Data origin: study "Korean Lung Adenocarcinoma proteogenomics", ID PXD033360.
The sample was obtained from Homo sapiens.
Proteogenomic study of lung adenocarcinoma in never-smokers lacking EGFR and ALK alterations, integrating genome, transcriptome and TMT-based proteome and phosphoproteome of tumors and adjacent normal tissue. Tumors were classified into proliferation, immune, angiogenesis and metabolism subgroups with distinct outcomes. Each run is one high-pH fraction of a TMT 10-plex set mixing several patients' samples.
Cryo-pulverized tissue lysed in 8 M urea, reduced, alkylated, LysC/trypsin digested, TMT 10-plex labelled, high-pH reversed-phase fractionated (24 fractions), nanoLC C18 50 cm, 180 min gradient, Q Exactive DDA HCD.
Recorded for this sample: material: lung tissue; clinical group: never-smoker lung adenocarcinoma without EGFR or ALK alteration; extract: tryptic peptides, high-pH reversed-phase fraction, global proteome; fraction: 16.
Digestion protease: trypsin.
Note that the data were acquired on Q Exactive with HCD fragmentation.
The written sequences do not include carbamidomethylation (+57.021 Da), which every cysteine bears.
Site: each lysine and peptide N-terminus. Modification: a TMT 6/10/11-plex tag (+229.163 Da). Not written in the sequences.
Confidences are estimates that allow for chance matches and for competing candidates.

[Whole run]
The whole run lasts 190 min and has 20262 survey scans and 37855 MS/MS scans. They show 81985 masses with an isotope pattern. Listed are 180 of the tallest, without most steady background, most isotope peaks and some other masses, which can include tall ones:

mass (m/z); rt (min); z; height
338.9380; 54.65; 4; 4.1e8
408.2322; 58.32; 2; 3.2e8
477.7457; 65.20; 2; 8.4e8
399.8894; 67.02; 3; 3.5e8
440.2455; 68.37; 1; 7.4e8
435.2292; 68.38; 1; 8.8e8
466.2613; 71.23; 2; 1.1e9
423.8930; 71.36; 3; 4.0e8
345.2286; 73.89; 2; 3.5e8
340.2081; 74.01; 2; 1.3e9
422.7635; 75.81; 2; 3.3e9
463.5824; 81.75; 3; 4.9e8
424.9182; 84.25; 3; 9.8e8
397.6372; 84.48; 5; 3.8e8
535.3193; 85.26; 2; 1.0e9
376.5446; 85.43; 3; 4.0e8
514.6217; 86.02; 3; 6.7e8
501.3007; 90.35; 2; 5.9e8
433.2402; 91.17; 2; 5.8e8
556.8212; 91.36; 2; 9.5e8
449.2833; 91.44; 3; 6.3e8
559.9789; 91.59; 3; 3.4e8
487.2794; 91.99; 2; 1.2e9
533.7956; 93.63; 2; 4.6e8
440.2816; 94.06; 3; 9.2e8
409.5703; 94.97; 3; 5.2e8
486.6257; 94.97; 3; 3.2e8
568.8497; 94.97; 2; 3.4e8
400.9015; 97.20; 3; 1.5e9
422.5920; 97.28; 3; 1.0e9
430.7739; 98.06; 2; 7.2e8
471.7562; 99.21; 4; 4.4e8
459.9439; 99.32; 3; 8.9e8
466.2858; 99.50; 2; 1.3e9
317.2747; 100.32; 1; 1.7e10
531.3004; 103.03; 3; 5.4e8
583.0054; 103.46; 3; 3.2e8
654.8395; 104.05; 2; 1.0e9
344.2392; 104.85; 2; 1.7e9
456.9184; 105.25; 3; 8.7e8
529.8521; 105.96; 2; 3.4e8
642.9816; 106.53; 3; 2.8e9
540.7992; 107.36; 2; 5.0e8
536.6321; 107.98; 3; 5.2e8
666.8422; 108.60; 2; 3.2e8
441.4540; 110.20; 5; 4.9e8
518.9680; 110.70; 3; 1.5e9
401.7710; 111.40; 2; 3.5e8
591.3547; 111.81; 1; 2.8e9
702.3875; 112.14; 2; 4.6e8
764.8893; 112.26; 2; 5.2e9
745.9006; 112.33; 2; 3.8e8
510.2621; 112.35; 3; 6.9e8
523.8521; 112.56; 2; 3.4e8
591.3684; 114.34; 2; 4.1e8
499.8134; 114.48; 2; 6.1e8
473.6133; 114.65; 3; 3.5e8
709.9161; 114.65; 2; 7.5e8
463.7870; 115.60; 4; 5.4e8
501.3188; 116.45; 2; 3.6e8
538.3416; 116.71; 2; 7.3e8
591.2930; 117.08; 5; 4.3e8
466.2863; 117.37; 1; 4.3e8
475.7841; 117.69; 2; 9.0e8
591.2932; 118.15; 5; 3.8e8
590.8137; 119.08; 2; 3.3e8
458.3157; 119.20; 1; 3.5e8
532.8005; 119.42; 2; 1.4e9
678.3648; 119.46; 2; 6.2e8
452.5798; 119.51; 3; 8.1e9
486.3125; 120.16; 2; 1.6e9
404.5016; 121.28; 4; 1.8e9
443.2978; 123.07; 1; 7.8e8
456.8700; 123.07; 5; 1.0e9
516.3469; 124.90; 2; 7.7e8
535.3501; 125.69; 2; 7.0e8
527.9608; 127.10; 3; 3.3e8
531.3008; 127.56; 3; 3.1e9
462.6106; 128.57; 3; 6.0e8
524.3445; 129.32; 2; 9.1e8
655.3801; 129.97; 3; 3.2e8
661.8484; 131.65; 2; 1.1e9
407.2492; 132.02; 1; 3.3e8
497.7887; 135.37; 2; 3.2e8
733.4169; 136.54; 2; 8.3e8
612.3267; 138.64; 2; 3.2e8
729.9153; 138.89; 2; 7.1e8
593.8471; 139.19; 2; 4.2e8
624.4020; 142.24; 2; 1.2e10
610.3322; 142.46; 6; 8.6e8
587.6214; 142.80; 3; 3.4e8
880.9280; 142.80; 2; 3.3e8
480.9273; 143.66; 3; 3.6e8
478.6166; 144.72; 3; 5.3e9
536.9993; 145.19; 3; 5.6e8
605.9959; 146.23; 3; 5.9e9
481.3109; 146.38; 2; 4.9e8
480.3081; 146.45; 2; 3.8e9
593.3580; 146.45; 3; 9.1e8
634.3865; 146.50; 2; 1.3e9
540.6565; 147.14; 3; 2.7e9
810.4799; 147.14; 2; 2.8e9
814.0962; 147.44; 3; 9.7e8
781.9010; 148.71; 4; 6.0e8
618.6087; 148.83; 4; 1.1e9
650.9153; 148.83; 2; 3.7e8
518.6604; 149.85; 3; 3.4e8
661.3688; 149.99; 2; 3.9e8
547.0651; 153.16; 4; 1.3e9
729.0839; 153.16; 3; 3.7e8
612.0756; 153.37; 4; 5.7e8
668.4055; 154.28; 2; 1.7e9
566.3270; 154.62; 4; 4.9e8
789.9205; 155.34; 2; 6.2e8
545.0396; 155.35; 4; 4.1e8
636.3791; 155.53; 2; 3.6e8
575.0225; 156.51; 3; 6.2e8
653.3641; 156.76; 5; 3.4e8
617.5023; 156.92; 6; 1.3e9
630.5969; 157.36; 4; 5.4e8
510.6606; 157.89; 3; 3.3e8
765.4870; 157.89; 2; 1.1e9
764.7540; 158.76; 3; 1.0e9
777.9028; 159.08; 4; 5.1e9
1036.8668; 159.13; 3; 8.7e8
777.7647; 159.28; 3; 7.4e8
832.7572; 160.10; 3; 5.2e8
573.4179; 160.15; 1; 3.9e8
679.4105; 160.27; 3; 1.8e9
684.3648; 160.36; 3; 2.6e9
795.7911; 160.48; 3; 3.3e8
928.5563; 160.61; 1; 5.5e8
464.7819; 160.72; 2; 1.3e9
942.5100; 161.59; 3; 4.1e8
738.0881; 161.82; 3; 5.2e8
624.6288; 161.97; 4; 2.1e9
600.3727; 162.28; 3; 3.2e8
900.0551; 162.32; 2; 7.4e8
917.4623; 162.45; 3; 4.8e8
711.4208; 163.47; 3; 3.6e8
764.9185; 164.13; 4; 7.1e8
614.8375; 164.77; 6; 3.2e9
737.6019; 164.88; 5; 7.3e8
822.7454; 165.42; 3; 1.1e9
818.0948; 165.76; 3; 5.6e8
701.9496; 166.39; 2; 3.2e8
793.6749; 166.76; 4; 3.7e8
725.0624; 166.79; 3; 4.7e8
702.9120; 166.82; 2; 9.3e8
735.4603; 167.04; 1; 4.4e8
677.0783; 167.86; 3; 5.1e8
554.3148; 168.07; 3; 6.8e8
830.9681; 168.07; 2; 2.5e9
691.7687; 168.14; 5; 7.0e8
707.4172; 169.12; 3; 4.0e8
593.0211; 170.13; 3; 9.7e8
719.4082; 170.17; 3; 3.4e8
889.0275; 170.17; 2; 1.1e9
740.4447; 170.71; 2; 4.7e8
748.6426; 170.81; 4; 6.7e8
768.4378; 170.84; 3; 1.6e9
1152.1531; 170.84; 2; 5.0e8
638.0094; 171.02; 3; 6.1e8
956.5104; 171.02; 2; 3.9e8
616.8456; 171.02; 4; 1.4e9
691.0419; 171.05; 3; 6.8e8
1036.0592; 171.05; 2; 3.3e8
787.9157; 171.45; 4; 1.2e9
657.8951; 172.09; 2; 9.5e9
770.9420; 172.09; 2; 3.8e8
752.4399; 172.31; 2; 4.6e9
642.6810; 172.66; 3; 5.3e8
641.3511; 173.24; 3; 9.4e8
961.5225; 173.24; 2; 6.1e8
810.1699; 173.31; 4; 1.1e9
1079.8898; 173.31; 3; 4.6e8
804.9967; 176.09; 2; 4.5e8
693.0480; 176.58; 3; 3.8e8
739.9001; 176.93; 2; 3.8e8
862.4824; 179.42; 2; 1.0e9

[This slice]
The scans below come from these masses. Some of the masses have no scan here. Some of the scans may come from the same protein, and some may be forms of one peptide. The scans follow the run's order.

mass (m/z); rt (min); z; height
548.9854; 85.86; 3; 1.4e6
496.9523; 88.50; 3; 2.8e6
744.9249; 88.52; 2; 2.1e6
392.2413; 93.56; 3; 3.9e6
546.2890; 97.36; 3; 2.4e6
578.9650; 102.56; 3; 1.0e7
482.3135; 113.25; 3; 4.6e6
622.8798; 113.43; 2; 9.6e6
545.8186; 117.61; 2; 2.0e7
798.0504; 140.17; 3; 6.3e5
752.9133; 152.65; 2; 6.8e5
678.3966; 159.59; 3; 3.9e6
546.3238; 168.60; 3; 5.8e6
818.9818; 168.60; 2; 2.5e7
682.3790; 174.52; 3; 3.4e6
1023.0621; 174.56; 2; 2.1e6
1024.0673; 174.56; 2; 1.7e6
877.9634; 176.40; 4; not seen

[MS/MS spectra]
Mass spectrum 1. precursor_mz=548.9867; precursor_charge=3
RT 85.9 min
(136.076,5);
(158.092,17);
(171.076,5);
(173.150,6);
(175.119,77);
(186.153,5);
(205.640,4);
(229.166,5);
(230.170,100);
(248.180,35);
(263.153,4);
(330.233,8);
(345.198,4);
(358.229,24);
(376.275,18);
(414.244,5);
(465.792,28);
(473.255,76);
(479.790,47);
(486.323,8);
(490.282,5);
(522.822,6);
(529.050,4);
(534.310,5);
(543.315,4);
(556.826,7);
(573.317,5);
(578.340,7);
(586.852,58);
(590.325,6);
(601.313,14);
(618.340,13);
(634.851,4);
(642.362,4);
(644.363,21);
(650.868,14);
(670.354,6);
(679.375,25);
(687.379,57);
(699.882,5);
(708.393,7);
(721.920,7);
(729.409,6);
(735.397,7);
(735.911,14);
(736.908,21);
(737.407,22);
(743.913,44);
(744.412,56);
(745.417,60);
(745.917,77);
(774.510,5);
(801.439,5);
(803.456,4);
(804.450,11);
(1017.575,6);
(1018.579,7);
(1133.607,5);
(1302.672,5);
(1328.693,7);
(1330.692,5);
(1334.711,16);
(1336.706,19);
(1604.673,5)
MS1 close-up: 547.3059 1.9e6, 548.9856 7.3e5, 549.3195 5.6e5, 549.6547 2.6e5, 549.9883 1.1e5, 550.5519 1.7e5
Candidate sequences:
* QDQKPGTSGLR, 99%
Source protein: Phosphoglucomutase-1 (PGM1, P36871)
Ion assignments:
(136.076,5) (?);
(158.092,17) (y1-NH3);
(171.076,5) (?);
(173.150,6) (?);
(175.119,77) (y1);
(186.153,5) (?);
(205.640,4) (?);
(229.166,5) (?);
(230.170,100) (whole tag);
(248.180,35) (?);
(263.153,4) (?);
(330.233,8) (a1);
(345.198,4) (?);
(358.229,24) (b1);
(376.275,18) (?);
(414.244,5) (y4-H2O);
(465.792,28) (?);
(473.255,76) (b2);
(479.790,47) (b4²⁺);
(486.323,8) (QK internal);
(490.282,5) (?);
(522.822,6) (y8²⁺);
(529.050,4) (?);
(534.310,5) (?);
(543.315,4) (precursor-NH3³⁺);
(556.826,7) (b6²⁺);
(573.317,5) (a3);
(578.340,7) (y9-NH3²⁺);
(586.852,58) (y9²⁺);
(590.325,6) (y6);
(601.313,14) (b3);
(618.340,13) (?);
(634.851,4) (?);
(642.362,4) (?);
(644.363,21) (y10²⁺);
(650.868,14) (b8²⁺);
(670.354,6) (y7-NH3);
(679.375,25) (b9²⁺);
(687.379,57) (y7);
(699.882,5) (?);
(708.393,7) (?);
(721.920,7) (?);
(729.409,6) (?);
(735.397,7) (?);
(735.911,14) (?);
(736.908,21) (?);
(737.407,22) (?);
(743.913,44) (?);
(744.412,56) (?);
(745.417,60) (?);
(745.917,77) (?);
(774.510,5) (?);
(801.439,5) (?);
(803.456,4) (?);
(804.450,11) (?);
(1017.575,6) (?);
(1018.579,7) (?);
(1133.607,5) (?);
(1302.672,5) (?);
(1328.693,7) (?);
(1330.692,5) (?);
(1334.711,16) (?);
(1336.706,19) (?);
(1604.673,5) (?)

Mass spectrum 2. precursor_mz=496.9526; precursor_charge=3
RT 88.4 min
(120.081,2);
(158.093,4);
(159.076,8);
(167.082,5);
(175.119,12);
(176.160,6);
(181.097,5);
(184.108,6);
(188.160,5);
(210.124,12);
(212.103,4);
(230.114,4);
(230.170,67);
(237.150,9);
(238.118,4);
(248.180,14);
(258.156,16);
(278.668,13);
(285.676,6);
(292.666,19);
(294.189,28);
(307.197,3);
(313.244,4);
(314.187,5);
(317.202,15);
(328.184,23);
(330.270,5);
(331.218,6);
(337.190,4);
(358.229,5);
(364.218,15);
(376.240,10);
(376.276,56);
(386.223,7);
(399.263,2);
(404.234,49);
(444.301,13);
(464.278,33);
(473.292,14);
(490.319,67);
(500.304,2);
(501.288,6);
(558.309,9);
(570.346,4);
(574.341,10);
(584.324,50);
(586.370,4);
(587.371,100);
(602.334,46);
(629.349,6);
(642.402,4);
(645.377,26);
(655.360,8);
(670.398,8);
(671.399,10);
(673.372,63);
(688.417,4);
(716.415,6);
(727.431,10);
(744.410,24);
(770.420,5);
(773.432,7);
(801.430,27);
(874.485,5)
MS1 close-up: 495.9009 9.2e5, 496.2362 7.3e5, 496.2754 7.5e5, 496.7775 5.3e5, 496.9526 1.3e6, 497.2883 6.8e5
Candidate sequences:
* SSPTAAGTPNK, 99%
Source protein: Caldesmon (CALD1, Q05682)
Ion assignments:
(120.081,2) (?);
(158.093,4) (?);
(159.076,8) (GT internal);
(167.082,5) (?);
(175.119,12) (?);
(176.160,6) (?);
(181.097,5) (?);
(184.108,6) (PN-CO internal);
(188.160,5) (?);
(210.124,12) (?);
(212.103,4) (PN internal);
(230.114,4) (AGT internal);
(230.170,67) (whole tag);
(237.150,9) (y2-NH3²⁺);
(238.118,4) (?);
(248.180,14) (?);
(258.156,16) (?);
(278.668,13) (?);
(285.676,6) (y3-NH3²⁺);
(292.666,19) (?);
(294.189,28) (y3²⁺);
(307.197,3) (?);
(313.244,4) (?);
(314.187,5) (?);
(317.202,15) (b1);
(328.184,23) (?);
(330.270,5) (?);
(331.218,6) (?);
(337.190,4) (?);
(358.229,5) (?);
(364.218,15) (y5-H2O²⁺);
(376.240,10) (a2);
(376.276,56) (y1);
(386.223,7) (b2-H2O);
(399.263,2) (?);
(404.234,49) (b2);
(444.301,13) (?);
(464.278,33) (?);
(473.292,14) (a3);
(490.319,67) (y2);
(500.304,2) (?);
(501.288,6) (b3);
(558.309,9) (?);
(570.346,4) (y3-NH3);
(574.341,10) (a4);
(584.324,50) (b4-H2O);
(586.370,4) (?);
(587.371,100) (y3);
(602.334,46) (b4);
(629.349,6) (?);
(642.402,4) (?);
(645.377,26) (a5);
(655.360,8) (b5-H2O);
(670.398,8) (?);
(671.399,10) (y4-NH3);
(673.372,63) (b5);
(688.417,4) (y4);
(716.415,6) (a6);
(727.431,10) (y5-H2O);
(744.410,24) (b6);
(770.420,5) (?);
(773.432,7) (a7);
(801.430,27) (b7);
(874.485,5) (?)

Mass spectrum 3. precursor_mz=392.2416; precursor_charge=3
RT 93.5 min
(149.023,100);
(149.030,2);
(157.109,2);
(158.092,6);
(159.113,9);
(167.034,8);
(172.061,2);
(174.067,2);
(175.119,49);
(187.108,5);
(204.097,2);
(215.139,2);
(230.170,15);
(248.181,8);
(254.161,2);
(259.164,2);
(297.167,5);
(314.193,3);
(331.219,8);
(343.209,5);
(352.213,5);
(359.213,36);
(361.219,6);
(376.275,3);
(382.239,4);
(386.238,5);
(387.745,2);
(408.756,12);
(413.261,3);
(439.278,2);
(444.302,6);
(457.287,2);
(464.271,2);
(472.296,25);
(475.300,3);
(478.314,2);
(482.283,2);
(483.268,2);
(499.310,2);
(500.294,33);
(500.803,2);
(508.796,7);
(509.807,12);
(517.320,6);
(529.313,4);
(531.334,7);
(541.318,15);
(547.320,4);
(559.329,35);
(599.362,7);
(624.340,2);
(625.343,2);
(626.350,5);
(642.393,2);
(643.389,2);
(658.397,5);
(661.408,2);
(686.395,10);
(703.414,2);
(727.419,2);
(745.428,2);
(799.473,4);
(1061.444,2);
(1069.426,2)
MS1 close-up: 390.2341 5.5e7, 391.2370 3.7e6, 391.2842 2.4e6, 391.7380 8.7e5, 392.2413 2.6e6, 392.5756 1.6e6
Candidate sequences:
* ELSVSVRR, 99%
Source protein: Utrophin (UTRN, P46939)
Ion assignments:
(149.023,100) (?);
(149.030,2) (?);
(157.109,2) (y1-H2O);
(158.092,6) (y1-NH3);
(159.113,9) (SV-CO internal);
(167.034,8) (?);
(172.061,2) (?);
(174.067,2) (?);
(175.119,49) (y1);
(187.108,5) (SV internal);
(204.097,2) (?);
(215.139,2) (?);
(230.170,15) (whole tag);
(248.181,8) (?);
(254.161,2) (?);
(259.164,2) (y4²⁺);
(297.167,5) (?);
(314.193,3) (y2-NH3);
(331.219,8) (y2);
(343.209,5) (y6-H2O²⁺);
(352.213,5) (y6²⁺);
(359.213,36) (b1);
(361.219,6) (?);
(376.275,3) (?);
(382.239,4) (?);
(386.238,5) (precursor-H2O³⁺);
(387.745,2) (?);
(408.756,12) (y7²⁺);
(413.261,3) (y3-NH3);
(439.278,2) (?);
(444.302,6) (a2);
(457.287,2) (?);
(464.271,2) (?);
(472.296,25) (b2);
(475.300,3) (?);
(478.314,2) (?);
(482.283,2) (?);
(483.268,2) (?);
(499.310,2) (y4-H2O);
(500.294,33) (y4-NH3);
(500.803,2) (b7²⁺);
(508.796,7) (?);
(509.807,12) (?);
(517.320,6) (y4);
(529.313,4) (?);
(531.334,7) (a3);
(541.318,15) (b3-H2O);
(547.320,4) (?);
(559.329,35) (b3);
(599.362,7) (y5-NH3);
(624.340,2) (?);
(625.343,2) (?);
(626.350,5) (?);
(642.393,2) (?);
(643.389,2) (?);
(658.397,5) (b4);
(661.408,2) (?);
(686.395,10) (y6-NH3);
(703.414,2) (y6);
(727.419,2) (b5-H2O);
(745.428,2) (b5);
(799.473,4) (y7-NH3);
(1061.444,2) (?);
(1069.426,2) (?)

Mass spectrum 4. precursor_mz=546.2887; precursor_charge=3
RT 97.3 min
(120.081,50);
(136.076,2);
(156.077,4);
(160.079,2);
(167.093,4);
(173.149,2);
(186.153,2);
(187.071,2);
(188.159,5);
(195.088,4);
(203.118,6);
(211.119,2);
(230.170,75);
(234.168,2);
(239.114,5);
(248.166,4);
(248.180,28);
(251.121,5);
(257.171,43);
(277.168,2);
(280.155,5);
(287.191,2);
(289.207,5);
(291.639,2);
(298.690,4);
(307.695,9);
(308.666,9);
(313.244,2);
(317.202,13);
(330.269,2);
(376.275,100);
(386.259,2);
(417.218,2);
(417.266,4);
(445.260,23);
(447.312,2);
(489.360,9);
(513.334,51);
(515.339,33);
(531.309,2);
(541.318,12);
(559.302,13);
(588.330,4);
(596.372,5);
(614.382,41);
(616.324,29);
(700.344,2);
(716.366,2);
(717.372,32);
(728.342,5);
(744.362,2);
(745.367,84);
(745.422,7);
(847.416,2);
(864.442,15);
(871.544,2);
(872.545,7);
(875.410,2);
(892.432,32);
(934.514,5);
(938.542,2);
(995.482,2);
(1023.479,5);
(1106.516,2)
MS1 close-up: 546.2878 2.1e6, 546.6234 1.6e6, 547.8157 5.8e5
Candidate sequences:
* SQNGEFMTHK, 99%
Source protein: Caldesmon (CALD1, Q05682)
Ion assignments:
(120.081,50) (F immonium);
(136.076,2) (?);
(156.077,4) (?);
(160.079,2) (?);
(167.093,4) (?);
(173.149,2) (?);
(186.153,2) (?);
(187.071,2) (GE internal);
(188.159,5) (?);
(195.088,4) (?);
(203.118,6) (?);
(211.119,2) (TH-CO internal);
(230.170,75) (whole tag);
(234.168,2) (?);
(239.114,5) (TH internal);
(248.166,4) (?);
(248.180,28) (?);
(251.121,5) (?);
(257.171,43) (y2²⁺);
(277.168,2) (?);
(280.155,5) (?);
(287.191,2) (?);
(289.207,5) (a1);
(291.639,2) (?);
(298.690,4) (y3-H2O²⁺);
(307.695,9) (y3²⁺);
(308.666,9) (?);
(313.244,2) (?);
(317.202,13) (b1);
(330.269,2) (?);
(376.275,100) (y1);
(386.259,2) (?);
(417.218,2) (?);
(417.266,4) (a2);
(445.260,23) (b2);
(447.312,2) (?);
(489.360,9) (?);
(513.334,51) (y2);
(515.339,33) (?);
(531.309,2) (a3);
(541.318,12) (?);
(559.302,13) (b3);
(588.330,4) (a4);
(596.372,5) (y3-H2O);
(614.382,41) (y3);
(616.324,29) (b4);
(700.344,2) (?);
(716.366,2) (?);
(717.372,32) (a5);
(728.342,5) (b5-NH3);
(744.362,2) (?);
(745.367,84) (b5);
(745.422,7) (y4);
(847.416,2) (?);
(864.442,15) (a6);
(871.544,2) (?);
(872.545,7) (?);
(875.410,2) (b6-NH3);
(892.432,32) (b6);
(934.514,5) (?);
(938.542,2) (?);
(995.482,2) (a7);
(1023.479,5) (b7);
(1106.516,2) (b8-H2O)

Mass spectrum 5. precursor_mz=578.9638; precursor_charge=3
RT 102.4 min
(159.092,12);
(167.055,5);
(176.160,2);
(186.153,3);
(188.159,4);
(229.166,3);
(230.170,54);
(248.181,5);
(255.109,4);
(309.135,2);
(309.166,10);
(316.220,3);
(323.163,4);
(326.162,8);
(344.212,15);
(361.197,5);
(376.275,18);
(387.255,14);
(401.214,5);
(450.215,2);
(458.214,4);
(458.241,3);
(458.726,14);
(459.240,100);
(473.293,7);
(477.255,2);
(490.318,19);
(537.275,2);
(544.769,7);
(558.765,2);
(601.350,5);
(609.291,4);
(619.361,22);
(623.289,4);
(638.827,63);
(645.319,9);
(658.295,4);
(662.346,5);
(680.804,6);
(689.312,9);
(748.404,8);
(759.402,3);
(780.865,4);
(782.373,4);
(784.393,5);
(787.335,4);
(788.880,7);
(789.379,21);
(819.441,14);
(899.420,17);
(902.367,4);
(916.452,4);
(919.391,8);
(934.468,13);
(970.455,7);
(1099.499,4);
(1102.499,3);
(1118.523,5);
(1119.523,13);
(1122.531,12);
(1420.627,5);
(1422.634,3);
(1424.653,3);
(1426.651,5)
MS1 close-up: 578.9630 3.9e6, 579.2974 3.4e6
Candidate sequences:
* NDWRDAEENK, 99%
Source protein: Caldesmon (CALD1, Q05682)
Ion assignments:
(159.092,12) (W immonium);
(167.055,5) (?);
(176.160,2) (?);
(186.153,3) (?);
(188.159,4) (?);
(229.166,3) (?);
(230.170,54) (whole tag);
(248.181,5) (?);
(255.109,4) (?);
(309.135,2) (?);
(309.166,10) (?);
(316.220,3) (a1);
(323.163,4) (?);
(326.162,8) (?);
(344.212,15) (b1);
(361.197,5) (?);
(376.275,18) (y1);
(387.255,14) (?);
(401.214,5) (b4²⁺);
(450.215,2) (b5-NH3²⁺);
(458.214,4) (DWR internal);
(458.241,3) (?);
(458.726,14) (b5²⁺);
(459.240,100) (b2);
(473.293,7) (y2-NH3);
(477.255,2) (?);
(490.318,19) (y2);
(537.275,2) (y7-NH3²⁺);
(544.769,7) (?);
(558.765,2) (b7²⁺);
(601.350,5) (y3-H2O);
(609.291,4) (?);
(619.361,22) (y3);
(623.289,4) (b8²⁺);
(638.827,63) (y8²⁺);
(645.319,9) (b3);
(658.295,4) (?);
(662.346,5) (?);
(680.804,6) (?);
(689.312,9) (?);
(748.404,8) (y4);
(759.402,3) (?);
(780.865,4) (?);
(782.373,4) (?);
(784.393,5) (b4-NH3);
(787.335,4) (?);
(788.880,7) (?);
(789.379,21) (?);
(819.441,14) (y5);
(899.420,17) (b5-NH3);
(902.367,4) (?);
(916.452,4) (b5);
(919.391,8) (?);
(934.468,13) (y6);
(970.455,7) (b6-NH3);
(1099.499,4) (b7-NH3);
(1102.499,3) (?);
(1118.523,5) (?);
(1119.523,13) (?);
(1122.531,12) (?);
(1420.627,5) (?);
(1422.634,3) (?);
(1424.653,3) (?);
(1426.651,5) (?)

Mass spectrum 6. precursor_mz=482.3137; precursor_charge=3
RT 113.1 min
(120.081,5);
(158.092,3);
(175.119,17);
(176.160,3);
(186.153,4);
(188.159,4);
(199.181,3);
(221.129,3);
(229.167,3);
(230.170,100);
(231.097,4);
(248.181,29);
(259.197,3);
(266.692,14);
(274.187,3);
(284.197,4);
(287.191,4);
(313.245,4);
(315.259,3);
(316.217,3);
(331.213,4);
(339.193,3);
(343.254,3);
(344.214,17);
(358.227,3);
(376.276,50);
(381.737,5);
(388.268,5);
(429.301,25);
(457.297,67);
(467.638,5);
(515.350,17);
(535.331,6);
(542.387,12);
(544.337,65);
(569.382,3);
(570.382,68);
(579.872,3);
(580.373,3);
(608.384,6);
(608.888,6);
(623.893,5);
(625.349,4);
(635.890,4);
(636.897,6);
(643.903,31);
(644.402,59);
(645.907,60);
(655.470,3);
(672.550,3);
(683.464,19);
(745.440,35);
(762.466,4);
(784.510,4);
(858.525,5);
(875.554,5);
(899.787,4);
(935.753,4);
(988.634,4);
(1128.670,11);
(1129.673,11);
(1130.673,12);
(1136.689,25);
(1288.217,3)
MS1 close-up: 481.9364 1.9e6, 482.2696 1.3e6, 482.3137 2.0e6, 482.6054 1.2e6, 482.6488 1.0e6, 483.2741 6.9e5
Candidate sequences:
* GGILITERK, 99%
Source protein: DNA mismatch repair protein Msh2 (MSH2, P43246)
Ion assignments:
(120.081,5) (?);
(158.092,3) (?);
(175.119,17) (?);
(176.160,3) (?);
(186.153,4) (?);
(188.159,4) (?);
(199.181,3) (?);
(221.129,3) (?);
(229.167,3) (?);
(230.170,100) (whole tag);
(231.097,4) (TE internal);
(248.181,29) (?);
(259.197,3) (a1);
(266.692,14) (y2²⁺);
(274.187,3) (?);
(284.197,4) (GIL internal);
(287.191,4) (b1);
(313.245,4) (?);
(315.259,3) (?);
(316.217,3) (a2);
(331.213,4) (y3²⁺);
(339.193,3) (?);
(343.254,3) (?);
(344.214,17) (b2);
(358.227,3) (?);
(376.276,50) (y1);
(381.737,5) (y4²⁺);
(388.268,5) (?);
(429.301,25) (a3);
(457.297,67) (b3);
(467.638,5) (?);
(515.350,17) (y2-NH3);
(535.331,6) (b8²⁺);
(542.387,12) (a4);
(544.337,65) (?);
(569.382,3) (?);
(570.382,68) (b4);
(579.872,3) (y8²⁺);
(580.373,3) (y8²⁺ M+1);
(608.384,6) (?);
(608.888,6) (?);
(623.893,5) (?);
(625.349,4) (?);
(635.890,4) (?);
(636.897,6) (?);
(643.903,31) (?);
(644.402,59) (?);
(645.907,60) (?);
(655.470,3) (a5);
(672.550,3) (?);
(683.464,19) (b5);
(745.440,35) (y4-NH3);
(762.466,4) (y4);
(784.510,4) (b6);
(858.525,5) (y5-NH3);
(875.554,5) (y5);
(899.787,4) (?);
(935.753,4) (?);
(988.634,4) (y6);
(1128.670,11) (?);
(1129.673,11) (?);
(1130.673,12) (?);
(1136.689,25) (?);
(1288.217,3) (?)

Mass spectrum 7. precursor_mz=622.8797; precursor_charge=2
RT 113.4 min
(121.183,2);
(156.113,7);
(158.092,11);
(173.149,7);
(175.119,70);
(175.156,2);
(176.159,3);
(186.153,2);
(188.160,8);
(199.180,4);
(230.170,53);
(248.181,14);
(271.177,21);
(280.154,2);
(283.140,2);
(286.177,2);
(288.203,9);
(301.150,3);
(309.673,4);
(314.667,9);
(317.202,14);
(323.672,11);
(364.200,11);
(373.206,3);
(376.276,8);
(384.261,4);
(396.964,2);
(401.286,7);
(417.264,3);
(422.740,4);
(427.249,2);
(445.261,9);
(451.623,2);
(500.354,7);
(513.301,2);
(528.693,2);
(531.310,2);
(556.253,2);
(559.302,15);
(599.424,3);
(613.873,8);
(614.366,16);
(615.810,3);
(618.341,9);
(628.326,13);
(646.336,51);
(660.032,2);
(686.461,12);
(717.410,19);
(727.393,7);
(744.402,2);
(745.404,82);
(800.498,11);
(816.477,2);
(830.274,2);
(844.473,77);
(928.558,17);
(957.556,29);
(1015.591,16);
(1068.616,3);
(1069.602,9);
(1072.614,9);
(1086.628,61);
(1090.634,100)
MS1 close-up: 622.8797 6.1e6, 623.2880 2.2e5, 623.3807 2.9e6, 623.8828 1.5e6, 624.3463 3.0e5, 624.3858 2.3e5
Candidate sequences:
* SQNSVVIIR, 99%
Source protein: ATP-dependent RNA helicase A (DHX9, Q08211)
Ion assignments:
(121.183,2) (?);
(156.113,7) (?);
(158.092,11) (y1-NH3);
(173.149,7) (?);
(175.119,70) (y1);
(175.156,2) (?);
(176.159,3) (?);
(186.153,2) (?);
(188.160,8) (?);
(199.180,4) (?);
(230.170,53) (whole tag);
(248.181,14) (?);
(271.177,21) (y2-NH3);
(280.154,2) (?);
(283.140,2) (NSV-H2O internal);
(286.177,2) (SVV internal);
(288.203,9) (y2);
(301.150,3) (NSV internal);
(309.673,4) (?);
(314.667,9) (?);
(317.202,14) (b1);
(323.672,11) (?);
(364.200,11) (?);
(373.206,3) (?);
(376.276,8) (?);
(384.261,4) (y3-NH3);
(396.964,2) (?);
(401.286,7) (y3);
(417.264,3) (a2);
(422.740,4) (?);
(427.249,2) (b2-H2O);
(445.261,9) (b2);
(451.623,2) (?);
(500.354,7) (y4);
(513.301,2) (?);
(528.693,2) (?);
(531.310,2) (a3);
(556.253,2) (?);
(559.302,15) (b3);
(599.424,3) (y5);
(613.873,8) (precursor-H2O²⁺);
(614.366,16) (precursor-NH3²⁺);
(615.810,3) (?);
(618.341,9) (a4);
(628.326,13) (b4-H2O);
(646.336,51) (b4);
(660.032,2) (?);
(686.461,12) (y6);
(717.410,19) (a5);
(727.393,7) (b5-H2O);
(744.402,2) (?);
(745.404,82) (b5);
(800.498,11) (y7);
(816.477,2) (a6);
(830.274,2) (?);
(844.473,77) (b6);
(928.558,17) (y8);
(957.556,29) (b7);
(1015.591,16) (?);
(1068.616,3) (?);
(1069.602,9) (?);
(1072.614,9) (?);
(1086.628,61) (?);
(1090.634,100) (?)

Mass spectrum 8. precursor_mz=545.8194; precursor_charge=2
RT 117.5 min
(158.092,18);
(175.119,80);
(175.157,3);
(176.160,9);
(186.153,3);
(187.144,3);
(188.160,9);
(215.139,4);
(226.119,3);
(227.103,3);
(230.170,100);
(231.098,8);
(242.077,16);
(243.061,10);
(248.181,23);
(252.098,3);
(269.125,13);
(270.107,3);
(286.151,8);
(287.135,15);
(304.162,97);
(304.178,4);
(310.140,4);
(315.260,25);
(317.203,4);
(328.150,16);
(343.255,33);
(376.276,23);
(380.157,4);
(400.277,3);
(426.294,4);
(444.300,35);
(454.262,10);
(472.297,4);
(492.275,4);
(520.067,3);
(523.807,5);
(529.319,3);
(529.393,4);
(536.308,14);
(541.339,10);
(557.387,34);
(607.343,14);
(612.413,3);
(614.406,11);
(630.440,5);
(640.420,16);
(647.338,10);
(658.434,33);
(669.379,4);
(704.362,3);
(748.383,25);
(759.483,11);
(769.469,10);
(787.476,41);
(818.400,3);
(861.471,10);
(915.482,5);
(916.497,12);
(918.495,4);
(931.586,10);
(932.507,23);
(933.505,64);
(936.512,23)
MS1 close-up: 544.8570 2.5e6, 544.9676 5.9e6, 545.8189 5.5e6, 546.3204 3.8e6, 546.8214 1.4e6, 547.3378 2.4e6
Candidate sequences:
* LTLTEER, 99%
Source protein: Utrophin (UTRN, P46939) (or a close relative)
Ion assignments:
(158.092,18) (y1-NH3);
(175.119,80) (y1);
(175.157,3) (?);
(176.160,9) (?);
(186.153,3) (?);
(187.144,3) (TL-CO internal);
(188.160,9) (?);
(215.139,4) (TL internal);
(226.119,3) (?);
(227.103,3) (?);
(230.170,100) (whole tag);
(231.098,8) (TE internal);
(242.077,16) (?);
(243.061,10) (?);
(248.181,23) (?);
(252.098,3) (?);
(269.125,13) (?);
(270.107,3) (?);
(286.151,8) (y2-H2O);
(287.135,15) (y2-NH3);
(304.162,97) (y2);
(304.178,4) (?);
(310.140,4) (?);
(315.260,25) (a1);
(317.203,4) (?);
(328.150,16) (?);
(343.255,33) (b1);
(376.276,23) (?);
(380.157,4) (?);
(400.277,3) (?);
(426.294,4) (b2-H2O);
(444.300,35) (b2);
(454.262,10) (?);
(472.297,4) (?);
(492.275,4) (?);
(520.067,3) (?);
(523.807,5) (?);
(529.319,3) (?);
(529.393,4) (a3);
(536.308,14) (?);
(541.339,10) (?);
(557.387,34) (b3);
(607.343,14) (?);
(612.413,3) (?);
(614.406,11) (?);
(630.440,5) (a4);
(640.420,16) (b4-H2O);
(647.338,10) (y5);
(658.434,33) (b4);
(669.379,4) (?);
(704.362,3) (?);
(748.383,25) (y6);
(759.483,11) (a5);
(769.469,10) (b5-H2O);
(787.476,41) (b5);
(818.400,3) (?);
(861.471,10) (?);
(915.482,5) (?);
(916.497,12) (?);
(918.495,4) (?);
(931.586,10) (?);
(932.507,23) (?);
(933.505,64) (?);
(936.512,23) (?)

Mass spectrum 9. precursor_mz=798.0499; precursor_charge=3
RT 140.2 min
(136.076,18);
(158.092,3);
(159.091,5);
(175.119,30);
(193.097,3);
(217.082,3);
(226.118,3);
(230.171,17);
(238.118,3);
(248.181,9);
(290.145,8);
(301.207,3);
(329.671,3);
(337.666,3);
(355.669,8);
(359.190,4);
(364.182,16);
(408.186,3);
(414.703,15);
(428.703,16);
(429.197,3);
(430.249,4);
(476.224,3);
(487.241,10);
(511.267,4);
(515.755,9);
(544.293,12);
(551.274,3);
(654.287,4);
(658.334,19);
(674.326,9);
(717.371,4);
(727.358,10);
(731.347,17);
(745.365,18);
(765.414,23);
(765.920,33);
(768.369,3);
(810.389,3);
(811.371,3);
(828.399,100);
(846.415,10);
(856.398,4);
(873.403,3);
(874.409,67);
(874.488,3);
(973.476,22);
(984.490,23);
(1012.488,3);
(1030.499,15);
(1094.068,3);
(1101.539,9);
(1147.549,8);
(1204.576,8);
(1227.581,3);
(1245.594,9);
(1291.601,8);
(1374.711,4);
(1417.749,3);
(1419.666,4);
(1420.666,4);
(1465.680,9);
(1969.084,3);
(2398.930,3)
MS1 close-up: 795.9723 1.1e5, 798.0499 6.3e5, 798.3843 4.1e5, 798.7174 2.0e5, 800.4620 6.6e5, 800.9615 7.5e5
Candidate sequences:
* AENNSEVGASGYGVPGPTWDR, 99%
Source protein: ATP-dependent RNA helicase A (DHX9, Q08211)
Ion assignments:
(136.076,18) (Y immonium);
(158.092,3) (y1-NH3);
(159.091,5) (W immonium);
(175.119,30) (y1);
(193.097,3) (?);
(217.082,3) (SE internal);
(226.118,3) (?);
(230.171,17) (whole tag);
(238.118,3) (?);
(248.181,9) (?);
(290.145,8) (y2);
(301.207,3) (b1);
(329.671,3) (?);
(337.666,3) (y5²⁺);
(355.669,8) (?);
(359.190,4) (?);
(364.182,16) (?);
(408.186,3) (?);
(414.703,15) (y7²⁺);
(428.703,16) (?);
(429.197,3) (?);
(430.249,4) (b2);
(476.224,3) (y3);
(487.241,10) (?);
(511.267,4) (?);
(515.755,9) (?);
(544.293,12) (b3);
(551.274,3) (?);
(654.287,4) (PGPTWD internal);
(658.334,19) (b4);
(674.326,9) (y5);
(717.371,4) (a5);
(727.358,10) (b5-H2O);
(731.347,17) (y6);
(745.365,18) (b5);
(765.414,23) (?);
(765.920,33) (?);
(768.369,3) (?);
(810.389,3) (y7-H2O);
(811.371,3) (y7-NH3);
(828.399,100) (y7);
(846.415,10) (a6);
(856.398,4) (b6-H2O);
(873.403,3) (?);
(874.409,67) (b6);
(874.488,3) (?);
(973.476,22) (b7);
(984.490,23) (y9);
(1012.488,3) (b8-H2O);
(1030.499,15) (b8);
(1094.068,3) (?);
(1101.539,9) (b9);
(1147.549,8) (y10);
(1204.576,8) (y11);
(1227.581,3) (b11-H2O);
(1245.594,9) (b11);
(1291.601,8) (y12);
(1374.711,4) (?);
(1417.749,3) (?);
(1419.666,4) (y14);
(1420.666,4) (y14 M+1);
(1465.680,9) (b13);
(1969.084,3) (?);
(2398.930,3) (?)

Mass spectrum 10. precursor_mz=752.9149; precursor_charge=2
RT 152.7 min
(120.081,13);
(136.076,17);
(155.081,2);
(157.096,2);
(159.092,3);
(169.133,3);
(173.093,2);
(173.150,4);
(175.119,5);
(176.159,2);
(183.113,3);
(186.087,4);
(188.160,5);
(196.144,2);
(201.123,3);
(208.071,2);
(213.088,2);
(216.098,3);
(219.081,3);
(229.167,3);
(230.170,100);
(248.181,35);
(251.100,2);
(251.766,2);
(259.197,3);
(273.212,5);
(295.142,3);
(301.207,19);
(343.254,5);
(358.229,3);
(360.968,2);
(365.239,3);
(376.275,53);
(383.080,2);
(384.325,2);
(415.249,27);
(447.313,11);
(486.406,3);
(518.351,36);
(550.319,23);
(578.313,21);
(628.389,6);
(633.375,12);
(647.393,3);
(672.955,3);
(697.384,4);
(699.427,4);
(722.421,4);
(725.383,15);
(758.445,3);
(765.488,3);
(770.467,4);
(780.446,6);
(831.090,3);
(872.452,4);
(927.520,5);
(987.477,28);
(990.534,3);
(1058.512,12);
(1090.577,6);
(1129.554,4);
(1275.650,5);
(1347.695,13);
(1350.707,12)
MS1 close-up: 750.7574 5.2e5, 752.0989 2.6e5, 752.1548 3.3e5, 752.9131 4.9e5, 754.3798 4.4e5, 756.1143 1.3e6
Candidate sequences:
* ANYFFDAAK, 99%
Source protein: WD repeat-containing protein 35 (WDR35, Q9P2L0)
Ion assignments:
(120.081,13) (F immonium);
(136.076,17) (Y immonium);
(155.081,2) (?);
(157.096,2) (?);
(159.092,3) (?);
(169.133,3) (?);
(173.093,2) (?);
(173.150,4) (?);
(175.119,5) (?);
(176.159,2) (?);
(183.113,3) (?);
(186.087,4) (?);
(188.160,5) (?);
(196.144,2) (?);
(201.123,3) (?);
(208.071,2) (?);
(213.088,2) (?);
(216.098,3) (?);
(219.081,3) (?);
(229.167,3) (?);
(230.170,100) (whole tag);
(248.181,35) (?);
(251.100,2) (?);
(251.766,2) (?);
(259.197,3) (?);
(273.212,5) (a1);
(295.142,3) (FF internal);
(301.207,19) (b1);
(343.254,5) (?);
(358.229,3) (?);
(360.968,2) (?);
(365.239,3) (?);
(376.275,53) (y1);
(383.080,2) (?);
(384.325,2) (?);
(415.249,27) (b2);
(447.313,11) (y2);
(486.406,3) (?);
(518.351,36) (y3);
(550.319,23) (a3);
(578.313,21) (b3);
(628.389,6) (?);
(633.375,12) (y4);
(647.393,3) (?);
(672.955,3) (?);
(697.384,4) (a4);
(699.427,4) (?);
(722.421,4) (?);
(725.383,15) (b4);
(758.445,3) (?);
(765.488,3) (?);
(770.467,4) (?);
(780.446,6) (y5);
(831.090,3) (?);
(872.452,4) (b5);
(927.520,5) (y6);
(987.477,28) (b6);
(990.534,3) (?);
(1058.512,12) (b7);
(1090.577,6) (y7);
(1129.554,4) (b8);
(1275.650,5) (?);
(1347.695,13) (?);
(1350.707,12) (?)

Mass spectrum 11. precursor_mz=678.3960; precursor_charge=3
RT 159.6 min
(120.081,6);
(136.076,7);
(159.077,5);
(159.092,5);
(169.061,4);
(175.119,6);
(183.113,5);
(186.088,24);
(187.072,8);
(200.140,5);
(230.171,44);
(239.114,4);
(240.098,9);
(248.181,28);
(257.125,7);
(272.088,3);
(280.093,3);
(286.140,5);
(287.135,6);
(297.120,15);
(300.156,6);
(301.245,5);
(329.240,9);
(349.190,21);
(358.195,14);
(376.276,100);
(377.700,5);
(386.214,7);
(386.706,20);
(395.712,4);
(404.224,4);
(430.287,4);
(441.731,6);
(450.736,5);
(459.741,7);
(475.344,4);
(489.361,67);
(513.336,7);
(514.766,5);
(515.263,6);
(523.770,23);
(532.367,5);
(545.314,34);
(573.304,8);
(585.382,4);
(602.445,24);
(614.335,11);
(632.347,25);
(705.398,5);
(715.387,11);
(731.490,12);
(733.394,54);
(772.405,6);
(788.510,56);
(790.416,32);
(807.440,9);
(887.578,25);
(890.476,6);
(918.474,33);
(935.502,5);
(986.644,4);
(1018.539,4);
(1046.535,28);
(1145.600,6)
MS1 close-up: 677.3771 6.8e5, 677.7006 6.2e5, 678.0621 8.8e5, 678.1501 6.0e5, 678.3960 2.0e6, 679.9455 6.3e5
Candidate sequences:
* VTDSTGQQVVGELLK with an M+1 precursor, 99%
Source protein: WD repeat-containing protein 35 (WDR35, Q9P2L0)
Ion assignments:
(120.081,6) (?);
(136.076,7) (?);
(159.077,5) (TG internal);
(159.092,5) (?);
(169.061,4) (GE-H2O internal);
(175.119,6) (?);
(183.113,5) (?);
(186.088,24) (GQ internal);
(187.072,8) (GE internal);
(200.140,5) (?);
(230.171,44) (whole tag);
(239.114,4) (?);
(240.098,9) (?);
(248.181,28) (?);
(257.125,7) (QQ internal);
(272.088,3) (?);
(280.093,3) (?);
(286.140,5) (VGE internal);
(287.135,6) (TGQ internal);
(297.120,15) (?);
(300.156,6) (GEL internal);
(301.245,5) (a1);
(329.240,9) (b1);
(349.190,21) (?);
(358.195,14) (?);
(376.276,100) (y1);
(377.700,5) (?);
(386.214,7) (?);
(386.706,20) (?);
(395.712,4) (?);
(404.224,4) (?);
(430.287,4) (b2);
(441.731,6) (?);
(450.736,5) (?);
(459.741,7) (?);
(475.344,4) (?);
(489.361,67) (y2);
(513.336,7) (?);
(514.766,5) (?);
(515.263,6) (?);
(523.770,23) (?);
(532.367,5) (?);
(545.314,34) (b3);
(573.304,8) (?);
(585.382,4) (?);
(602.445,24) (y3);
(614.335,11) (b4-H2O);
(632.347,25) (b4);
(705.398,5) (a5);
(715.387,11) (b5-H2O);
(731.490,12) (y4);
(733.394,54) (b5);
(772.405,6) (b6-H2O);
(788.510,56) (y5);
(790.416,32) (b6);
(807.440,9) (?);
(887.578,25) (y6);
(890.476,6) (a7);
(918.474,33) (b7);
(935.502,5) (?);
(986.644,4) (y7);
(1018.539,4) (a8);
(1046.535,28) (b8);
(1145.600,6) (b9)

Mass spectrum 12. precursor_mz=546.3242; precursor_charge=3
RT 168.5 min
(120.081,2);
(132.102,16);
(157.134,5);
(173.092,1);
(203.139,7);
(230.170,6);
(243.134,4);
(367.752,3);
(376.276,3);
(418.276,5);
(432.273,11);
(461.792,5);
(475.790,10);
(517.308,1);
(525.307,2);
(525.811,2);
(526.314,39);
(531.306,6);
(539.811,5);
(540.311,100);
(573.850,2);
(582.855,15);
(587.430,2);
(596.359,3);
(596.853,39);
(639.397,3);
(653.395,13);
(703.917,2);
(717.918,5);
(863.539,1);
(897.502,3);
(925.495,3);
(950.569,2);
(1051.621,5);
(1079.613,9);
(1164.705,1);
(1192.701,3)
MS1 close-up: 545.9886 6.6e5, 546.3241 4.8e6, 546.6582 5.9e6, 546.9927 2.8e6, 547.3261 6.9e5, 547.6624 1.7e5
Candidate sequences:
* KFESEILEAI, 99%
Source protein: ATP-dependent RNA helicase A (DHX9, Q08211)
Ion assignments:
(120.081,2) (F immonium);
(132.102,16) (y1);
(157.134,5) (?);
(173.092,1) (?);
(203.139,7) (y2);
(230.170,6) (whole tag);
(243.134,4) (EI internal);
(367.752,3) (b2²⁺);
(376.276,3) (?);
(418.276,5) (?);
(432.273,11) (b3²⁺);
(461.792,5) (?);
(475.790,10) (b4²⁺);
(517.308,1) (?);
(525.307,2) (?);
(525.811,2) (?);
(526.314,39) (?);
(531.306,6) (b5-H2O²⁺);
(539.811,5) (?);
(540.311,100) (b5²⁺);
(573.850,2) (?);
(582.855,15) (?);
(587.430,2) (b1);
(596.359,3) (?);
(596.853,39) (b6²⁺);
(639.397,3) (?);
(653.395,13) (b7²⁺);
(703.917,2) (?);
(717.918,5) (b8²⁺);
(863.539,1) (b3);
(897.502,3) (?);
(925.495,3) (?);
(950.569,2) (b4);
(1051.621,5) (a5);
(1079.613,9) (b5);
(1164.705,1) (a6);
(1192.701,3) (b6)

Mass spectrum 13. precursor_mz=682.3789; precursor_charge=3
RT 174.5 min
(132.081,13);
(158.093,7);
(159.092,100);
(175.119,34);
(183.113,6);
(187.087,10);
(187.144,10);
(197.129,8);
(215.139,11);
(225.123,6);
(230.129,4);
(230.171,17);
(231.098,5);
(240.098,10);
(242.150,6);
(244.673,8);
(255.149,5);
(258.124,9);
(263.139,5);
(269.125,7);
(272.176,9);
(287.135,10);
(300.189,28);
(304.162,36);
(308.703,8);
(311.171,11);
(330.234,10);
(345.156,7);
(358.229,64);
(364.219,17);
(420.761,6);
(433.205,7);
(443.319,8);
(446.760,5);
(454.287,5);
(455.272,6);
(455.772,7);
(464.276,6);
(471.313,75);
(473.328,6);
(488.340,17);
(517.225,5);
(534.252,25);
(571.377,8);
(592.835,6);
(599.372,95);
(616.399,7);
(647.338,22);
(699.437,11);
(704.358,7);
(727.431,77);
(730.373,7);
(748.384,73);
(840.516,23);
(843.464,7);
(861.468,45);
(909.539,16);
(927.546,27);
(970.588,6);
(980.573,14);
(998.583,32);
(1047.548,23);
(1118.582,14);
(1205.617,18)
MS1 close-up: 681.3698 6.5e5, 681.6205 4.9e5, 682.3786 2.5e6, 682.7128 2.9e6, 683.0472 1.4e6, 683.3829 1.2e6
Compared with scan 8, this peptide measures about 954.49 Da heavier. Shared peaks include scan 8's y1, y2, y5 and y6.
Candidate sequences:
* QLQQLSAWLTLTEER, 99%
Source protein: Utrophin (UTRN, P46939)
Ion assignments:
(132.081,13) (?);
(158.093,7) (y1-NH3);
(159.092,100) (W immonium);
(175.119,34) (y1);
(183.113,6) (?);
(187.087,10) (?);
(187.144,10) (LT-CO internal);
(197.129,8) (LT-H2O internal);
(215.139,11) (LT internal);
(225.123,6) (?);
(230.129,4) (AW-CO internal);
(230.171,17) (whole tag);
(231.098,5) (TE internal);
(240.098,10) (?);
(242.150,6) (LQ internal);
(244.673,8) (?);
(255.149,5) (?);
(258.124,9) (AW internal);
(263.139,5) (?);
(269.125,7) (?);
(272.176,9) (?);
(287.135,10) (y2-NH3);
(300.189,28) (?);
(304.162,36) (y2);
(308.703,8) (?);
(311.171,11) (?);
(330.234,10) (a1);
(345.156,7) (SAW internal);
(358.229,64) (b1);
(364.219,17) (?);
(420.761,6) (?);
(433.205,7) (y3);
(443.319,8) (a2);
(446.760,5) (?);
(454.287,5) (b2-NH3);
(455.272,6) (?);
(455.772,7) (?);
(464.276,6) (?);
(471.313,75) (b2);
(473.328,6) (?);
(488.340,17) (?);
(517.225,5) (y4-NH3);
(534.252,25) (y4);
(571.377,8) (a3);
(592.835,6) (?);
(599.372,95) (b3);
(616.399,7) (?);
(647.338,22) (y5);
(699.437,11) (a4);
(704.358,7) (?);
(727.431,77) (b4);
(730.373,7) (y6-H2O);
(748.384,73) (y6);
(840.516,23) (b5);
(843.464,7) (y7-H2O);
(861.468,45) (y7);
(909.539,16) (b6-H2O);
(927.546,27) (b6);
(970.588,6) (a7);
(980.573,14) (b7-H2O);
(998.583,32) (b7);
(1047.548,23) (y8);
(1118.582,14) (y9);
(1205.617,18) (y10)

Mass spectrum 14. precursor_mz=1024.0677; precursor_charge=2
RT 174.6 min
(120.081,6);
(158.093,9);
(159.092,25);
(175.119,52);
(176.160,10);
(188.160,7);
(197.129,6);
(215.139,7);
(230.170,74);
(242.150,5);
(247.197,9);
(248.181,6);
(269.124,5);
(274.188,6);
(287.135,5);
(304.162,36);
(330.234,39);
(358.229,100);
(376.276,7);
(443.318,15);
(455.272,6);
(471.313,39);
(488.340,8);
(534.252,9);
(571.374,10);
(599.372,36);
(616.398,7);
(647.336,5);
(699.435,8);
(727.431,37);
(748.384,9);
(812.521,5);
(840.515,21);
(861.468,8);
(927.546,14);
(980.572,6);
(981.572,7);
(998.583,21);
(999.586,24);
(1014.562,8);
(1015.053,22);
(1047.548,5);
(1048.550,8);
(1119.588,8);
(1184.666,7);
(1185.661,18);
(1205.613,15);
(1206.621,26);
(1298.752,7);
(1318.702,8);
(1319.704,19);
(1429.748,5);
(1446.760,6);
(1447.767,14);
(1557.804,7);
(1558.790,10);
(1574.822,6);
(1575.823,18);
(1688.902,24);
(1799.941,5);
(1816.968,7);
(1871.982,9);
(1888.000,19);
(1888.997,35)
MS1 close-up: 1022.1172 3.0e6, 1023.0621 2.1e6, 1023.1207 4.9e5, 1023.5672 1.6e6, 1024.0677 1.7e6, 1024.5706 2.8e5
Candidate sequences:
* QLQQLSAWLTLTEER with an M+2 precursor, 99%
Source protein: Utrophin (UTRN, P46939)
Ion assignments:
(120.081,6) (?);
(158.093,9) (y1-NH3);
(159.092,25) (W immonium);
(175.119,52) (y1);
(176.160,10) (?);
(188.160,7) (?);
(197.129,6) (LT-H2O internal);
(215.139,7) (LT internal);
(230.170,74) (whole tag);
(242.150,5) (LQ internal);
(247.197,9) (?);
(248.181,6) (?);
(269.124,5) (?);
(274.188,6) (?);
(287.135,5) (y2-NH3);
(304.162,36) (y2);
(330.234,39) (a1);
(358.229,100) (b1);
(376.276,7) (?);
(443.318,15) (a2);
(455.272,6) (?);
(471.313,39) (b2);
(488.340,8) (?);
(534.252,9) (y4);
(571.374,10) (a3);
(599.372,36) (b3);
(616.398,7) (?);
(647.336,5) (y5);
(699.435,8) (a4);
(727.431,37) (b4);
(748.384,9) (y6);
(812.521,5) (a5);
(840.515,21) (b5);
(861.468,8) (y7);
(927.546,14) (b6);
(980.572,6) (b7-H2O);
(981.572,7) (b7-H2O M+1);
(998.583,21) (b7);
(999.586,24) (b7 M+1);
(1014.562,8) (?);
(1015.053,22) (?);
(1047.548,5) (y8);
(1048.550,8) (y8 M+1);
(1119.588,8) (?);
(1184.666,7) (b8);
(1185.661,18) (b8 M+1);
(1205.613,15) (y10);
(1206.621,26) (y10 M+1);
(1298.752,7) (?);
(1318.702,8) (y11);
(1319.704,19) (y11 M+1);
(1429.748,5) (?);
(1446.760,6) (y12);
(1447.767,14) (y12 M+1);
(1557.804,7) (y13-NH3);
(1558.790,10) (?);
(1574.822,6) (y13);
(1575.823,18) (y13 M+1);
(1688.902,24) (?);
(1799.941,5) (?);
(1816.968,7) (?);
(1871.982,9) (?);
(1888.000,19) (?);
(1888.997,35) (?)

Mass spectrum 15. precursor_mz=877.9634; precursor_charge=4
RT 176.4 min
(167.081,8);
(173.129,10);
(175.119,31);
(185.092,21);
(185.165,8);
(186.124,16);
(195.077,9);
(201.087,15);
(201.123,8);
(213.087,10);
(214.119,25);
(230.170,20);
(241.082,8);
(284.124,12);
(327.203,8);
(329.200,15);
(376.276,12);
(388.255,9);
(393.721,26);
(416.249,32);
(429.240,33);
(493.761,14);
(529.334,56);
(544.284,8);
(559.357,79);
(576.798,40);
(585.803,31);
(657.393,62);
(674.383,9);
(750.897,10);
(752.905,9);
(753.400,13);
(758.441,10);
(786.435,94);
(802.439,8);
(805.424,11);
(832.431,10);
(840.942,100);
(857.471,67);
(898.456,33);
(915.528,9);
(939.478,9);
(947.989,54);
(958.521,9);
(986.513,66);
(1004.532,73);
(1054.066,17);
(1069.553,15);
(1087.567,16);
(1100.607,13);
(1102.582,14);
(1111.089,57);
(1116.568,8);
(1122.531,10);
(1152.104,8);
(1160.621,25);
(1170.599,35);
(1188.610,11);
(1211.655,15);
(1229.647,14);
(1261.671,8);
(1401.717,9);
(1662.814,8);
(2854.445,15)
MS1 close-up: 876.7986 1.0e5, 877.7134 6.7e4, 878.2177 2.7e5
Candidate sequences:
* WIQEAETTVNVLVDASHRENALQDSILAR with an M+1 precursor, 99%
Source protein: Utrophin (UTRN, P46939)
Ion assignments:
(167.081,8) (?);
(173.129,10) (TV-CO internal);
(175.119,31) (y1);
(185.092,21) (?);
(185.165,8) (?);
(186.124,16) (VN-CO internal);
(195.077,9) (?);
(201.087,15) (EA internal);
(201.123,8) (TV internal);
(213.087,10) (?);
(214.119,25) (VN internal);
(230.170,20) (whole tag);
(241.082,8) (?);
(284.124,12) (?);
(327.203,8) (NVL internal);
(329.200,15) (?);
(376.276,12) (?);
(388.255,9) (a1);
(393.721,26) (?);
(416.249,32) (b1);
(429.240,33) (?);
(493.761,14) (?);
(529.334,56) (b2);
(544.284,8) (?);
(559.357,79) (y5);
(576.798,40) (?);
(585.803,31) (?);
(657.393,62) (b3);
(674.383,9) (y6);
(750.897,10) (?);
(752.905,9) (y13-H2O²⁺);
(753.400,13) (y13-NH3²⁺);
(758.441,10) (a4);
(786.435,94) (b4);
(802.439,8) (y7);
(805.424,11) (y14²⁺);
(832.431,10) (y15-NH3²⁺);
(840.942,100) (y15²⁺);
(857.471,67) (b5);
(898.456,33) (y16²⁺);
(915.528,9) (y8);
(939.478,9) (y17-NH3²⁺);
(947.989,54) (y17²⁺);
(958.521,9) (a6);
(986.513,66) (b6);
(1004.532,73) (y18²⁺);
(1054.066,17) (y19²⁺);
(1069.553,15) (b7-H2O);
(1087.567,16) (b7);
(1100.607,13) (y10);
(1102.582,14) (y20-NH3²⁺);
(1111.089,57) (y20²⁺);
(1116.568,8) (?);
(1122.531,10) (?);
(1152.104,8) (y21-NH3²⁺);
(1160.621,25) (y21²⁺);
(1170.599,35) (b8-H2O);
(1188.610,11) (b8);
(1211.655,15) (?);
(1229.647,14) (y11);
(1261.671,8) (y23²⁺);
(1401.717,9) (b10);
(1662.814,8) (?);
(2854.445,15) (?)

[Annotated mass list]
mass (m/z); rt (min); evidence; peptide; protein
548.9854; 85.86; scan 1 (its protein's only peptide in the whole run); QDQKPGTSGLR; PGM1 (rests on one peptide)
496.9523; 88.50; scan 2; SSPTAAGTPNK; CALD1
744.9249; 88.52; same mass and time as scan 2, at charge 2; SSPTAAGTPNK; CALD1
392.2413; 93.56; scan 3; ELSVSVRR; UTRN
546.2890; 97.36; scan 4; SQNGEFMTHK; CALD1
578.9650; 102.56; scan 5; NDWRDAEENK; CALD1
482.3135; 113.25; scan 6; GGILITERK; MSH2
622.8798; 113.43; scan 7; SQNSVVIIR; DHX9
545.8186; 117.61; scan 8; LTLTEER; UTRN (or a close relative)
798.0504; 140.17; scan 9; AENNSEVGASGYGVPGPTWDR; DHX9
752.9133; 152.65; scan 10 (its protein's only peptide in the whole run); ANYFFDAAK; WDR35 (rests on one peptide)
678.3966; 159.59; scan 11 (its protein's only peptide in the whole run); VTDSTGQQVVGELLK with an M+1 precursor; WDR35 (rests on one peptide)
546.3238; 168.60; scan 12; KFESEILEAI; DHX9
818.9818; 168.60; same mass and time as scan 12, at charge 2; KFESEILEAI; DHX9
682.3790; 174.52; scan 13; QLQQLSAWLTLTEER; UTRN
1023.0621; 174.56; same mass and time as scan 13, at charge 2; QLQQLSAWLTLTEER; UTRN
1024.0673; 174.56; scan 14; QLQQLSAWLTLTEER with an M+2 precursor; UTRN
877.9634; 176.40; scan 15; WIQEAETTVNVLVDASHRENALQDSILAR with an M+1 precursor; UTRN

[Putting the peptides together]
- Scans 2, 4 and 5: 3 peptides of Caldesmon (CALD1, Q05682). These scans cover residues 175-184, 493-502 and 723-733 of its 793 residues.
- Scans 3, 8, 13, 14 and 15: 4 peptides of Utrophin (UTRN, P46939). These scans cover residues 426-440, 565-572 and 2458-2486 of its 3433 residues. 1 of the peptides could also come from a close relative.
- Scans 7, 9 and 12: 3 peptides of ATP-dependent RNA helicase A (DHX9, Q08211). These scans cover residues 121-141 and 392-410 of its 1270 residues.
- Scans 10 and 11: 2 peptides of WD repeat-containing protein 35 (WDR35, Q9P2L0). These scans cover residues 576-590 and 940-948 of its 1181 residues.